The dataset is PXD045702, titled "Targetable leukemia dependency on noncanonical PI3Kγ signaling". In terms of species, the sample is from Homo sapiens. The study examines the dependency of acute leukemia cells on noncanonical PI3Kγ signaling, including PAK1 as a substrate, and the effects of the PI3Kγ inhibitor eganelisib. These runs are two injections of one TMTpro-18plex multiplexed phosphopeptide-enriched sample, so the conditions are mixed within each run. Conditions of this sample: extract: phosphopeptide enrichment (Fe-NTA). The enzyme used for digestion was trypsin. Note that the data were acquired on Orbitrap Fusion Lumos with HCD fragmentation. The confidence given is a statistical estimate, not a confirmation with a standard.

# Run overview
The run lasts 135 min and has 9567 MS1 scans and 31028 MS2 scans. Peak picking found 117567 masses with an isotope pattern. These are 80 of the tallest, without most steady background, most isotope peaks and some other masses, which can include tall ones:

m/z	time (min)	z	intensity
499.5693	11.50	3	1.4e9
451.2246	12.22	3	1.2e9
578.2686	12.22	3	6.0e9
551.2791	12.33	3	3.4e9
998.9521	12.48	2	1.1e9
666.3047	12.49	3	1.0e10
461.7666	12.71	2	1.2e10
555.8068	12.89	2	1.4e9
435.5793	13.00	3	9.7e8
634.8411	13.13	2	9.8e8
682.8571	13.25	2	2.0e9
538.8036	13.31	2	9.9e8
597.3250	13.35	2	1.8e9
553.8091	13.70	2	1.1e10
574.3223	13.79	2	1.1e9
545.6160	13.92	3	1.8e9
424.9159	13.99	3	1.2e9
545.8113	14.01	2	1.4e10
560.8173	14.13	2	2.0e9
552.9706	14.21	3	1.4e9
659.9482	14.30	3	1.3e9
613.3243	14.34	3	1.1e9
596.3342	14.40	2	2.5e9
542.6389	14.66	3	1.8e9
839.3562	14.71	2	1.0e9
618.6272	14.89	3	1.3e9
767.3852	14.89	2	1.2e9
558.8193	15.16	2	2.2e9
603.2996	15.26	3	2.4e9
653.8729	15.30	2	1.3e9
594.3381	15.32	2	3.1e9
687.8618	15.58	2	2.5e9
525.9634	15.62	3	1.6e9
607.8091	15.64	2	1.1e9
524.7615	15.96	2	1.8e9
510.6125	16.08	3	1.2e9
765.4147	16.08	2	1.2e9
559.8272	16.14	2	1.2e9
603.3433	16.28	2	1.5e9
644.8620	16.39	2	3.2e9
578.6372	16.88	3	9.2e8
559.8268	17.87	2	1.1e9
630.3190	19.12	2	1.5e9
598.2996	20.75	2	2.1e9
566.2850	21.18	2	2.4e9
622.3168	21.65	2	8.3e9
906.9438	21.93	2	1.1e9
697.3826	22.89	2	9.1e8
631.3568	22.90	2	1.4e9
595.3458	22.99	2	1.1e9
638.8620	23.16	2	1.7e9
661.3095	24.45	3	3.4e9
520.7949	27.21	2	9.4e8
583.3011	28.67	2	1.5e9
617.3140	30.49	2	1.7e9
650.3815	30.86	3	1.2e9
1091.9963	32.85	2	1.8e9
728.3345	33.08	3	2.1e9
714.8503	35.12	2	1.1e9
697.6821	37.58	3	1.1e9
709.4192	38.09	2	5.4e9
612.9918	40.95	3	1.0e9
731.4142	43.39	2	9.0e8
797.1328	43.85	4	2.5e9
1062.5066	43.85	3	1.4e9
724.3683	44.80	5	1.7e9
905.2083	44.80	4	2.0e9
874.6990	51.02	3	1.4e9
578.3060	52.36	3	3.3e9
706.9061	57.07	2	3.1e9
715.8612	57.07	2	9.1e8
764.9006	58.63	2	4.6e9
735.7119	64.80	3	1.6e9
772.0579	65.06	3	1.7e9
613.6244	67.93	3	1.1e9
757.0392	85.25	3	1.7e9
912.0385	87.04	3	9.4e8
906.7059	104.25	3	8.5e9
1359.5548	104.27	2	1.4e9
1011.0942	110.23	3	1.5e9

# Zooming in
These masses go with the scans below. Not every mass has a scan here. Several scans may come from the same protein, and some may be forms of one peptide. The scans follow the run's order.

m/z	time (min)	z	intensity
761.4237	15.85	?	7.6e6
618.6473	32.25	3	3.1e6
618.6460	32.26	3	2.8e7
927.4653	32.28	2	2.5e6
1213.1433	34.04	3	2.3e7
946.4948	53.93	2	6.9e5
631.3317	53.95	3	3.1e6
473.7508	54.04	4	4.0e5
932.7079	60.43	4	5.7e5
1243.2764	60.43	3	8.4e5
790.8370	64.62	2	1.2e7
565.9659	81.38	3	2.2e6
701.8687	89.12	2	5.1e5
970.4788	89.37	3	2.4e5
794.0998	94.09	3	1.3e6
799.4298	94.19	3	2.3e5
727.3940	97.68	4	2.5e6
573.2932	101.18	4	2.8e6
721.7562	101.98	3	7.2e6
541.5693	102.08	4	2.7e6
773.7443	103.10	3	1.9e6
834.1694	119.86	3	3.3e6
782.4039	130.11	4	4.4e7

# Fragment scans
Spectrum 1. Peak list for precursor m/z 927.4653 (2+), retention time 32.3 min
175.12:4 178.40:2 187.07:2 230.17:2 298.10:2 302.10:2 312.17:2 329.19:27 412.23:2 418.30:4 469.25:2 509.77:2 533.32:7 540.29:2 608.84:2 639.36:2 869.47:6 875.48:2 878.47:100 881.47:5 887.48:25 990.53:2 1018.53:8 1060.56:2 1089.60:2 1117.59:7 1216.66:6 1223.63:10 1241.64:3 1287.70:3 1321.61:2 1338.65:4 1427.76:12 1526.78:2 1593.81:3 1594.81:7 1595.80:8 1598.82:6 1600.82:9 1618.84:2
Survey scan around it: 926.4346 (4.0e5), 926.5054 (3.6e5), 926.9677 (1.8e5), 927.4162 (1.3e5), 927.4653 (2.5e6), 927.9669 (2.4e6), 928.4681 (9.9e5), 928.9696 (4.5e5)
Labelled peaks:
y1 175.12
y3 329.19
y12 1321.61
b1 418.30
b2 533.32
b5 881.47
b6 1018.53
b7 1117.59
b8 1216.66
b8^2 608.84
b9 1287.70
y3-NH3 312.17
y4-H3PO4 412.23
y5-H3PO4 469.25
y6-H3PO4 540.29
y7-H3PO4 639.36
y9-H3PO4 875.48
y11-H3PO4 1060.56
y12-H3PO4 1223.63
y13-H3PO4 1338.65
b11-H3PO4 1427.76
a6 990.53
a7 1089.60
precursor-H3PO4^2 878.47
Candidates, best first:
- [+304.2071]-LDYGQHVVAGT[+79.9663]PGR, high, 99%

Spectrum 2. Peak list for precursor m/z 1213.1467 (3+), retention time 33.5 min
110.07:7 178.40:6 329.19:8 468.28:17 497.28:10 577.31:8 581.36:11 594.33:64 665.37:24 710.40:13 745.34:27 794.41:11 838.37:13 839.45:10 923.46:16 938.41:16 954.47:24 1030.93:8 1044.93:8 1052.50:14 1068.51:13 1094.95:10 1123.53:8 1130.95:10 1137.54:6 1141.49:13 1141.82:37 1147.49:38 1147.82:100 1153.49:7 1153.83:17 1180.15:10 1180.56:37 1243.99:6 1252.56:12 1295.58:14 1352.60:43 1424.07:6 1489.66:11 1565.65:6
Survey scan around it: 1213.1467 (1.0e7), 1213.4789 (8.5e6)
Labelled peaks: none
Candidates, best first: not identified

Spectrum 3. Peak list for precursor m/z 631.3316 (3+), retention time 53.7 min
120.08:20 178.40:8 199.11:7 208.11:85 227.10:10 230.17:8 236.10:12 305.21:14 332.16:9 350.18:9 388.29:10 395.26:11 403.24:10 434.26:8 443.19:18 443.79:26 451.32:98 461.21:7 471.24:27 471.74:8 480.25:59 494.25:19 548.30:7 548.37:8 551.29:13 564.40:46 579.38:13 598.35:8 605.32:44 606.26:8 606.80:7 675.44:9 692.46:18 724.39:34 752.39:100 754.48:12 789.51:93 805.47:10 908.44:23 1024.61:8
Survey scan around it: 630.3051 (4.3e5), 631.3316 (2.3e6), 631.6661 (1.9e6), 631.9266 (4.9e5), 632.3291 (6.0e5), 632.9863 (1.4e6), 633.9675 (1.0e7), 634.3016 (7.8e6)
Labelled peaks:
y1 451.32
y2 564.40
y3 692.46
y4 789.51
y4^2 395.26
y5^2 443.79
b1 434.26
b2 548.30
b3 605.32
b4 752.39
y3-NH3 675.44
b6-H3PO4 908.44
a4 724.39
immonium F 120.08
tag ion 305.21
Candidates, best first:
- [+304.2071]-ENGFSS[+79.9663]PPQIK[+304.2071], fairly high, 85%
- [+304.2071]-ENGFS[+79.9663]SPPQIK[+304.2071], very low, 15%
Positional isomers that this scan does not fully resolve.

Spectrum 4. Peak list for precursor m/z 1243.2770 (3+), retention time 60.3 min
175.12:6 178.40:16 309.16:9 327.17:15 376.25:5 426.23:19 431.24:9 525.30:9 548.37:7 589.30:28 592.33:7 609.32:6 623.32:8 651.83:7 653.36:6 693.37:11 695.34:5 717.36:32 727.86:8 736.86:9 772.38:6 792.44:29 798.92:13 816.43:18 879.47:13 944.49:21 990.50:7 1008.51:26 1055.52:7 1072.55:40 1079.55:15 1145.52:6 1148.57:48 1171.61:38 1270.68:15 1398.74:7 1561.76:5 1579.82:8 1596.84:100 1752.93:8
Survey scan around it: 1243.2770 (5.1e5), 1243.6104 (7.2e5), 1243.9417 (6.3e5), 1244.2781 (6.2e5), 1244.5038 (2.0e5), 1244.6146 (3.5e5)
Labelled peaks:
y1 175.12
y3 431.24
y5 589.30
y6 717.36
y7 816.43
y8 944.49
y9 1072.55
y10 1171.61
y11 1270.68
y12 1398.74
y14 1596.84
y14^2 798.92
y16 1752.93
b1 376.25
b3 592.33
b4 693.37
b5 792.44
b6 879.47
b7 1008.51
b8 1079.55
y9-NH3 1055.52
y14-NH3 1579.82
b7-H2O 990.50
b9-H3PO4 1148.57
b14-H3PO4 1561.76
internal-PTQ-H2O 309.16
internal-PTQ 327.17
internal-VPTQ 426.23
internal-PTQVV 525.30
internal-PTQVVQ 653.36
Candidates, best first:
- [+304.2071]-ASETVSEAS[+79.9663]PGSTASQTGVPTQVVQQVQGTQQR, high, 99%

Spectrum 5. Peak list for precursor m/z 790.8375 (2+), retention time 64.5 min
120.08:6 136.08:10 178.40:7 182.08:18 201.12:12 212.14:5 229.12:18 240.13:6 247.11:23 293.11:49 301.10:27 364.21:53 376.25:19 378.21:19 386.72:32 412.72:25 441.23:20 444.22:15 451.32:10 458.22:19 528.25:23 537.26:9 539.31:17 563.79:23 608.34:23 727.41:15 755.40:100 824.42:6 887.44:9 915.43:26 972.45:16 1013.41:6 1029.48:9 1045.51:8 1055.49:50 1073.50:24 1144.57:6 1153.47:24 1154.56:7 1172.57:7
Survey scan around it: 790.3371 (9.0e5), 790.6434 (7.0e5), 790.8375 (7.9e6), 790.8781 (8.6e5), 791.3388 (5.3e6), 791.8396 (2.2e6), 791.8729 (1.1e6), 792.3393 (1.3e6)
Labelled peaks:
y1 182.08
b1 376.25
b2 539.31
b5 1013.41
y2-H2O 293.11
b3-H3PO4 608.34
b4-H3PO4 755.40
b5-H3PO4 915.43
b6-H3PO4 972.45
b7-H3PO4 1073.50
b7-H2O 1153.47
b8-H3PO4 1172.57
internal-TV 201.12
internal-VE 229.12
immonium F 120.08
immonium Y 136.08
Candidates, best first:
- [+304.2071]-AYS[+79.9663]FC[+57.0215]GTVEY, high, 99%

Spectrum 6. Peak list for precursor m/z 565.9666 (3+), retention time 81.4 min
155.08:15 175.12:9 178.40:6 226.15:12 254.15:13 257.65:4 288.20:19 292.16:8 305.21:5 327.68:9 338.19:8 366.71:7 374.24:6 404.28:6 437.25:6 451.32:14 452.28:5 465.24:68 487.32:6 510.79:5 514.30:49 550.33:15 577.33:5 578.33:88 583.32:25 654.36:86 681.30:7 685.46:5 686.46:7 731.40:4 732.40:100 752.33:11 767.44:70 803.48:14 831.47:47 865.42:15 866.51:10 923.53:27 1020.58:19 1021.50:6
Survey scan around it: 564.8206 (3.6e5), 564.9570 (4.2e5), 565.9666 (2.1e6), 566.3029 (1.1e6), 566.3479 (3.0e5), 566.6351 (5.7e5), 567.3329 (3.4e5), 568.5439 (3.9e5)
Labelled peaks:
y1 175.12
y2 288.20
y4 514.30
y4^2 257.65
y5 681.30
y6 752.33
y7 865.42
y9 1021.50
b1 465.24
b2 578.33
b4 732.40
b5 831.47
y5-H3PO4 583.32
y5-H3PO4^2 292.16
y6-H3PO4 654.36
y6-H3PO4^2 327.68
y7-H3PO4 767.44
y8-H3PO4 866.51
y9-H3PO4 923.53
y10-H3PO4 1020.58
y10-H3PO4^2 510.79
a1 437.25
a2 550.33
a5 803.48
internal-PG 155.08
internal-PGV 254.15
tag ion 305.21
Candidates, best first:
- [+304.2071]-C[+57.0215]LPGVLAS[+79.9663]PELR, high, 99%

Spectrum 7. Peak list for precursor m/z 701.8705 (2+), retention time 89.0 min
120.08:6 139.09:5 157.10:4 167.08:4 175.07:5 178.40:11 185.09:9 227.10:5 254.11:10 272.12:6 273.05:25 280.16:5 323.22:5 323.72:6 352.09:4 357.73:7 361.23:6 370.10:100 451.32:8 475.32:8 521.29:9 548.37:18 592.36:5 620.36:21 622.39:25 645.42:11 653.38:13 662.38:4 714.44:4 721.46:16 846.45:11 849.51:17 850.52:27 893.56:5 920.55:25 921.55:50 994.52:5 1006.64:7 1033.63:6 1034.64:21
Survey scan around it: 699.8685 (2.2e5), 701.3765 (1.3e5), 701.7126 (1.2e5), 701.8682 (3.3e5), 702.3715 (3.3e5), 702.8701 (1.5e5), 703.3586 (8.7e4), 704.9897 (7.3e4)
Labelled peaks:
y2 273.05
y3 370.10
b2 475.32
b3 622.39
b4 721.46
b5 849.51
b6 920.55
b7 1033.63
y2-H3PO4 175.07
y3-H3PO4 272.12
y3-H2O 352.09
immonium F 120.08
Candidates, best first:
- [+304.2071]-GLFVQALPS[+79.9663]S, medium, 75%
- [+304.2071]-GLFVQALPSS[+79.9663], very low, 20%
Positional isomers that this scan does not fully resolve.

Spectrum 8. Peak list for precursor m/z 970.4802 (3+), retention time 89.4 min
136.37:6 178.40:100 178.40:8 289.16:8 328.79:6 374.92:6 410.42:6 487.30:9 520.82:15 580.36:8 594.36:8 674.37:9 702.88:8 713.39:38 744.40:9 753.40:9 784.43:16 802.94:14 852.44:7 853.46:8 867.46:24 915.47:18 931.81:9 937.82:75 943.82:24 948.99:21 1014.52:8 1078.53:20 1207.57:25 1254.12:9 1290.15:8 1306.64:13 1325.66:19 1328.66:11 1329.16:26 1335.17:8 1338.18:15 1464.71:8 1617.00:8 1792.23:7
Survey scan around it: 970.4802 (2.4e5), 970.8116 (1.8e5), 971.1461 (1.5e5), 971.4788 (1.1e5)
Labelled peaks:
y2 289.16
y4 487.30
y6 713.39
y7 784.43
y8 915.47
y9 1078.53
y10 1207.57
y11 1306.64
y13 1464.71
b4-H3PO4^2 520.82
b5-H3PO4^2 594.36
b6-H3PO4^2 674.37
b7-H3PO4^2 702.88
b8-H3PO4^2 753.40
b9-H3PO4^2 802.94
b10-H3PO4^2 867.46
b11-H3PO4^2 948.99
b12-H3PO4^2 1014.52
precursor-H3PO4^3 937.82
Candidates, best first:
- [+304.2071]-K[+304.2071]AYS[+79.9663]FC[+57.0215]GTVEYMAPEVVNR, high, 99%

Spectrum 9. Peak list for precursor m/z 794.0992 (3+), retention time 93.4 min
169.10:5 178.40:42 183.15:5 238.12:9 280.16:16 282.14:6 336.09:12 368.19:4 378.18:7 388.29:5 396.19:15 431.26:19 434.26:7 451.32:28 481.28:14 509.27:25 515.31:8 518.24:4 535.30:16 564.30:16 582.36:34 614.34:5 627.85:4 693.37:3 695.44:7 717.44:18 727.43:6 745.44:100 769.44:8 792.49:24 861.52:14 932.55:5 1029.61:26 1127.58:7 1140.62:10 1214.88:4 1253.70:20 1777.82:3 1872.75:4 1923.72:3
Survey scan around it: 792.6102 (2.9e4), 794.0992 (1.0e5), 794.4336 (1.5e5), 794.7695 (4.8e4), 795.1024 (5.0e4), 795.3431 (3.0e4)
Labelled peaks:
y1 451.32
y2 582.36
y3 695.44
y4 792.49
y7 1127.58
y7^2 564.30
b1 434.26
b2 535.30
b4 745.44
b8 1140.62
b9 1253.70
y5-H3PO4 861.52
y5-H3PO4^2 431.26
y6-H3PO4 932.55
y7-H3PO4 1029.61
y7-H3PO4^2 515.31
y12-H3PO4^2 769.44
b3-H2O 614.34
b4-H2O 727.43
a4 717.44
internal-PA 169.10
internal-PPS 282.14
internal-PAS[+79.9663] 336.09
internal-PPSN 396.19
internal-PPSNL 509.27
Candidates, best first:
- [+304.2071]-ETPLPPSNLPAS[+79.9663]PLMK[+304.2071], high, 99%

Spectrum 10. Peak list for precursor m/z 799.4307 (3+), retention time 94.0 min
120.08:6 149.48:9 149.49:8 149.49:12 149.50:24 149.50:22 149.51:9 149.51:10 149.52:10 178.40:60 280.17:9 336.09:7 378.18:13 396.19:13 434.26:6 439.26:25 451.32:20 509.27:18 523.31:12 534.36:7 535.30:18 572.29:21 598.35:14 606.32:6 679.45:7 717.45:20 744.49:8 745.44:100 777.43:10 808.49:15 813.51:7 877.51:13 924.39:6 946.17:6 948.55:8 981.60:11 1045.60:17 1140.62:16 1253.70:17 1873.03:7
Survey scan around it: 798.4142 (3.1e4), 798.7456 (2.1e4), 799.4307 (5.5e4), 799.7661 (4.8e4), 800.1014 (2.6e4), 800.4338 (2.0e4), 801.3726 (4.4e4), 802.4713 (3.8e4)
Against scan 9, the neutral mass is about 15.99 Da heavier. Recurring here: that scan's b1, b2, b4, b8, b9 and y1. Shifted by that mass, divided by the ion's charge: that scan's y2 to 598.35, y4 to 808.49, y7^2 to 572.29.
Labelled peaks:
y1 451.32
y2 598.35
y4 808.49
y7^2 572.29
b1 434.26
b2 535.30
b4 745.44
b8 1140.62
b9 1253.70
y2-CH4SO 534.36
y4-CH4SO 744.49
y5-H3PO4 877.51
y5-H3PO4^2 439.26
y6-H3PO4 948.55
y7-H3PO4 1045.60
y7-H3PO4^2 523.31
y12-H3PO4^2 777.43
a4 717.45
internal-PAS[+79.9663] 336.09
internal-PPSN 396.19
internal-PPSNL 509.27
internal-PLPPSN 606.32
Candidates, best first:
- [+304.2071]-ETPLPPSNLPAS[+79.9663]PLM[+15.9949]K[+304.2071], high, 99%

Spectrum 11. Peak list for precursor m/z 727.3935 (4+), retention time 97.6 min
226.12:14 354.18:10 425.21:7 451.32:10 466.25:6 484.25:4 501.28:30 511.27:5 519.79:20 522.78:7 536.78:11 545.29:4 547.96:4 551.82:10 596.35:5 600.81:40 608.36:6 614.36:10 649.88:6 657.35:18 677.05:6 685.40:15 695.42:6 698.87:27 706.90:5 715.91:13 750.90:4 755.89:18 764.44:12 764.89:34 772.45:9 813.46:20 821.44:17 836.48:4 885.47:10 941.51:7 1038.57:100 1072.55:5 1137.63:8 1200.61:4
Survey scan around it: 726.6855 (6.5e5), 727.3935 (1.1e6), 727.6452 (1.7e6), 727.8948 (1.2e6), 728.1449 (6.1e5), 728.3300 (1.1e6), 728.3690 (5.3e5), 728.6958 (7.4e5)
Labelled peaks:
y4 501.28
y5 614.36
y6 685.40
y7 813.46
y8 941.51
y9 1038.57
y9^2 519.79
y10 1137.63
b3 596.35
b4 695.42
b7 1072.55
b7^2 536.78
b8 1200.61
b8^2 600.81
b9^2 657.35
b11^2 764.89
b12^2 821.44
b13^2 885.47
y4-NH3 484.25
y9-NH3^2 511.27
b5-H3PO4 764.44
b8-H3PO4^2 551.82
b9-H3PO4^2 608.36
b10-H2O^2 698.87
b11-H3PO4^2 715.91
b11-H2O^2 755.89
b12-H3PO4^2 772.45
b13-H3PO4^2 836.48
internal-PQ 226.12
internal-PQQ 354.18
internal-PQQA 425.21
Candidates, best first:
- [+304.2071]-PGHVS[+79.9663]PLQLTNIQVPQQALPTQR, high, 99%

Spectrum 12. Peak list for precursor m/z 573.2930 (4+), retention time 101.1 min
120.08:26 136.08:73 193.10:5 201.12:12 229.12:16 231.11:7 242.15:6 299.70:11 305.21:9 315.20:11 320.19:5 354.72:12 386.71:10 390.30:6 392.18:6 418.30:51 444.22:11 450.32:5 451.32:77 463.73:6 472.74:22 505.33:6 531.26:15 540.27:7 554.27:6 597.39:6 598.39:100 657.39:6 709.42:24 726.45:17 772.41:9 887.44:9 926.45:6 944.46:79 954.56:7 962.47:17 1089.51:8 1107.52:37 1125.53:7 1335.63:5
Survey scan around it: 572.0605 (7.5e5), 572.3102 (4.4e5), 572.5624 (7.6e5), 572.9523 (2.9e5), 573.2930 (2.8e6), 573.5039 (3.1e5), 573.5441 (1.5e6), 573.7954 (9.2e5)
Labelled peaks:
y1 451.32
y2 598.39
y2^2 299.70
y3 726.45
y5 954.56
b1 418.30
b2 505.33
y3-NH3 709.42
b7-H3PO4 962.47
b8-H3PO4 1125.53
a1 390.30
internal-ID-CO 201.12
internal-ID 229.12
internal-LQ 242.15
internal-YID 392.18
immonium F 120.08
immonium Y 136.08
tag ion 305.21
Candidates, best first:
- [+304.2071]-LSS[+79.9663]TDDGYIDLQFK[+304.2071], medium, 75%
- [+304.2071]-LSST[+79.9663]DDGYIDLQFK[+304.2071], very low, 20%
Positional isomers that this scan does not fully resolve.

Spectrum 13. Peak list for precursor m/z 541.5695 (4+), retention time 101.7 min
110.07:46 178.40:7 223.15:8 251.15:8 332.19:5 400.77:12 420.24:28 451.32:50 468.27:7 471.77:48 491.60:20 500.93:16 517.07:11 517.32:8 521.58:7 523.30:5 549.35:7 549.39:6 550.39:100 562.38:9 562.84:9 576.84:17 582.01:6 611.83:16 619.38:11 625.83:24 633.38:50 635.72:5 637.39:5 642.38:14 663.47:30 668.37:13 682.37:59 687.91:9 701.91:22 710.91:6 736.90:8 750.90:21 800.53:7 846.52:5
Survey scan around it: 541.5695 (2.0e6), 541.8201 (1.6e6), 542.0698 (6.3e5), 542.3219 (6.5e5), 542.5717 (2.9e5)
Labelled peaks:
y1 451.32
y2 550.39
y3 663.47
y4 800.53
y4^2 400.77
y7^2 562.38
y12^3 582.01
b1 420.24
b3^2 332.19
b8^2 625.83
b9^2 682.37
b10^2 750.90
b10^3 500.93
b6-H3PO4^2 471.77
b8-H3PO4^2 576.84
b9-H3PO4^2 633.38
b10-H3PO4^2 701.91
precursor-H3PO4^4 517.07
internal-LH-CO 223.15
internal-LH 251.15
immonium H 110.07
precursor-H3PO4^4 isotope 517.32
Candidates, best first:
- [+304.2071]-DSRPLS[+79.9663]PILHIVK[+304.2071], fairly high, 95%

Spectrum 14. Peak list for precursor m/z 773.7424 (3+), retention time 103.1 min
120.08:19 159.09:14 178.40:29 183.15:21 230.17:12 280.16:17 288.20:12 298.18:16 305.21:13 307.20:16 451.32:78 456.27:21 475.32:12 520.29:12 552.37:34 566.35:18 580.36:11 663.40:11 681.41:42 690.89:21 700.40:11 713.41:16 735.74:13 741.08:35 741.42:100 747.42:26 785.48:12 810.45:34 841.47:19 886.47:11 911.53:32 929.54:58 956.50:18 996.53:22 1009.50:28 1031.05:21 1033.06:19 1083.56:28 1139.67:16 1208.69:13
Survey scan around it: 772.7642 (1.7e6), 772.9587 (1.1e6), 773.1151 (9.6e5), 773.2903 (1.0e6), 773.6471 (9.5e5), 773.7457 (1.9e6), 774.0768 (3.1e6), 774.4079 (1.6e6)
Labelled peaks:
y1 451.32
y2 566.35
y3 713.41
y4 841.47
y5 956.50
b6-H3PO4^2 520.29
b9-H3PO4^2 690.89
precursor-H3PO4^3 741.08
immonium F 120.08
tag ion 305.21
Candidates, best first:
- [+304.2071]-RVS[+79.9663]LHC[+57.0215]LLDQFDK[+304.2071], high, 99%

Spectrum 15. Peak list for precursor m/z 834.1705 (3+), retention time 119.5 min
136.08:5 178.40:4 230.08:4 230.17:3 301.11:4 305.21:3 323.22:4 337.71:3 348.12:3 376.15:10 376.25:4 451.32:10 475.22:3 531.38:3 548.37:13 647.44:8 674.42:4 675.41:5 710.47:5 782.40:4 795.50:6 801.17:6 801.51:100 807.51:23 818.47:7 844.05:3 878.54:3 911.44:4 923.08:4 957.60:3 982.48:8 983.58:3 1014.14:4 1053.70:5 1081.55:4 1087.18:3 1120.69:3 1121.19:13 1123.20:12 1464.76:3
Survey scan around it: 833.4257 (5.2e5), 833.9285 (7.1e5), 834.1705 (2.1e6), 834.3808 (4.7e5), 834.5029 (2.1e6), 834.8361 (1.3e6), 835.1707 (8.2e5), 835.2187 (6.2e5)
Labelled peaks:
y1 451.32
y3 647.44
y7 1053.70
y10^2 710.47
y13^2 844.05
y15^2 923.08
b1 376.25
b8 1081.55
y16-H3PO4^2 957.60
y17-H3PO4^2 1014.14
b8-H3PO4 983.58
b11-H3PO4^2 675.41
b15-H3PO4^2 878.54
precursor-H3PO4^3 801.51
tag ion 305.21
Candidates, best first:
- [+304.2071]-ALS[+79.9663]SAGPIPIRPPIVPVK[+304.2071], medium, 70%
- [+304.2071]-ALSS[+79.9663]AGPIPIRPPIVPVK[+304.2071], very low, 10%
- [+304.2071]-ALS[+79.9663]SAGPIPIRPPIVVPK[+304.2071], very low, 5%

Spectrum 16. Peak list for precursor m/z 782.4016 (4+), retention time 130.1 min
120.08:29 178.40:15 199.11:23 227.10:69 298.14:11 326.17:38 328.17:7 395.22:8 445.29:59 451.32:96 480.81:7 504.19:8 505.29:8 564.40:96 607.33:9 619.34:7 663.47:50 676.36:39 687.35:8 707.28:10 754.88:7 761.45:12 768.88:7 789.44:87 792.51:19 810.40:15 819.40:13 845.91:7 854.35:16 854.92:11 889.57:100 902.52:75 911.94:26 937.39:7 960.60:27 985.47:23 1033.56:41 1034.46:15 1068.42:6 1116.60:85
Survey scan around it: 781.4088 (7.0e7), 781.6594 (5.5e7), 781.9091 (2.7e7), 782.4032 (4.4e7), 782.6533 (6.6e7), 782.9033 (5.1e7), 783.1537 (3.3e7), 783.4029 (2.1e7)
Labelled peaks:
y1 451.32
y2 564.40
y3 663.47
y4 792.51
y5 889.57
y5^2 445.29
y6 960.60
y6^2 480.81
b2 505.29
b3 619.34
b4 676.36
b5 789.44
b6 902.52
b7 1033.56
b8-H3PO4 1116.60
a5 761.45
internal-PE-CO 199.11
internal-PE 227.10
internal-APE 298.14
internal-PEV 326.17
internal-PC[+57.0215]YTAN 707.28
immonium F 120.08
Candidates, best first:
- [+304.2071]-AENGLLMT[+79.9663]PC[+57.0215]YTANFVAPEVLK[+304.2071], high, 98%

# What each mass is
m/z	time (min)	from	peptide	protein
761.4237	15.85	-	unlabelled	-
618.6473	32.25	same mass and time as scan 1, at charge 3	[+304.2071]-LDYGQHVVAGT[+79.9663]PGR	EIF4A3
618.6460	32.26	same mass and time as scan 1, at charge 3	[+304.2071]-LDYGQHVVAGT[+79.9663]PGR	EIF4A3
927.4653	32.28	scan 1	[+304.2071]-LDYGQHVVAGT[+79.9663]PGR	EIF4A3
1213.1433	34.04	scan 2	unlabelled	-
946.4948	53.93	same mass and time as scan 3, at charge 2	[+304.2071]-ENGFSS[+79.9663]PPQIK[+304.2071] (site uncertain)	TOP1
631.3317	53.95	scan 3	[+304.2071]-ENGFSS[+79.9663]PPQIK[+304.2071] (site uncertain)	TOP1
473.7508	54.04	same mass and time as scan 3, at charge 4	[+304.2071]-ENGFSS[+79.9663]PPQIK[+304.2071] (site uncertain)	TOP1
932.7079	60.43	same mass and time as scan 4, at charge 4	[+304.2071]-ASETVSEAS[+79.9663]PGSTASQTGVPTQVVQQVQGTQQR	RFX1
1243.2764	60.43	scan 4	[+304.2071]-ASETVSEAS[+79.9663]PGSTASQTGVPTQVVQQVQGTQQR	RFX1
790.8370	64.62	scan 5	[+304.2071]-AYS[+79.9663]FC[+57.0215]GTVEY	RPS6KA3 (or a close relative)
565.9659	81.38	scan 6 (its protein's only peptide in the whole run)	[+304.2071]-C[+57.0215]LPGVLAS[+79.9663]PELR	BCORL1 (rests on one peptide)
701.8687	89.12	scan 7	[+304.2071]-GLFVQALPS[+79.9663]S (site uncertain)	RFX1
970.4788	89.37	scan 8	[+304.2071]-K[+304.2071]AYS[+79.9663]FC[+57.0215]GTVEYMAPEVVNR	RPS6KA3 (or a close relative)
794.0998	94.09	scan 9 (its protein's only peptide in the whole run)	[+304.2071]-ETPLPPSNLPAS[+79.9663]PLMK[+304.2071]	TRIM13 (rests on one peptide)
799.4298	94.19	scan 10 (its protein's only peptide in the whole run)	[+304.2071]-ETPLPPSNLPAS[+79.9663]PLM[+15.9949]K[+304.2071]	TRIM13 (rests on one peptide)
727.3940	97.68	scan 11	[+304.2071]-PGHVS[+79.9663]PLQLTNIQVPQQALPTQR	RFX1
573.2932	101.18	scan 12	[+304.2071]-LSS[+79.9663]TDDGYIDLQFK[+304.2071] (site uncertain)	TMEM230
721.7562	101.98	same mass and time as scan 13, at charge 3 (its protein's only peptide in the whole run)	[+304.2071]-DSRPLS[+79.9663]PILHIVK[+304.2071]	SEC24B (rests on one peptide)
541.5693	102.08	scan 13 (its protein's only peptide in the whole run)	[+304.2071]-DSRPLS[+79.9663]PILHIVK[+304.2071]	SEC24B (rests on one peptide)
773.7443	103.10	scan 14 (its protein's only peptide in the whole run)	[+304.2071]-RVS[+79.9663]LHC[+57.0215]LLDQFDK[+304.2071]	DENND6A (rests on one peptide)
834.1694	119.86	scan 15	[+304.2071]-ALS[+79.9663]SAGPIPIRPPIVPVK[+304.2071] (site uncertain)	MTSS2
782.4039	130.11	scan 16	[+304.2071]-AENGLLMT[+79.9663]PC[+57.0215]YTANFVAPEVLK[+304.2071]	RPS6KA3 (or a close relative)

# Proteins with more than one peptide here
- Scans 4, 7 and 11: 3 peptides of MHC class II regulatory factor RFX1 (RFX1, P22670). These scans cover residues 112-144, 155-177 and 970-979 of its 979 residues.
- Scans 5, 8 and 16: 3 peptides of Ribosomal protein S6 kinase alpha-3 (RPS6KA3, P51812). These scans cover residues 224-242 and 570-591 of its 740 residues. Each could also come from a close relative.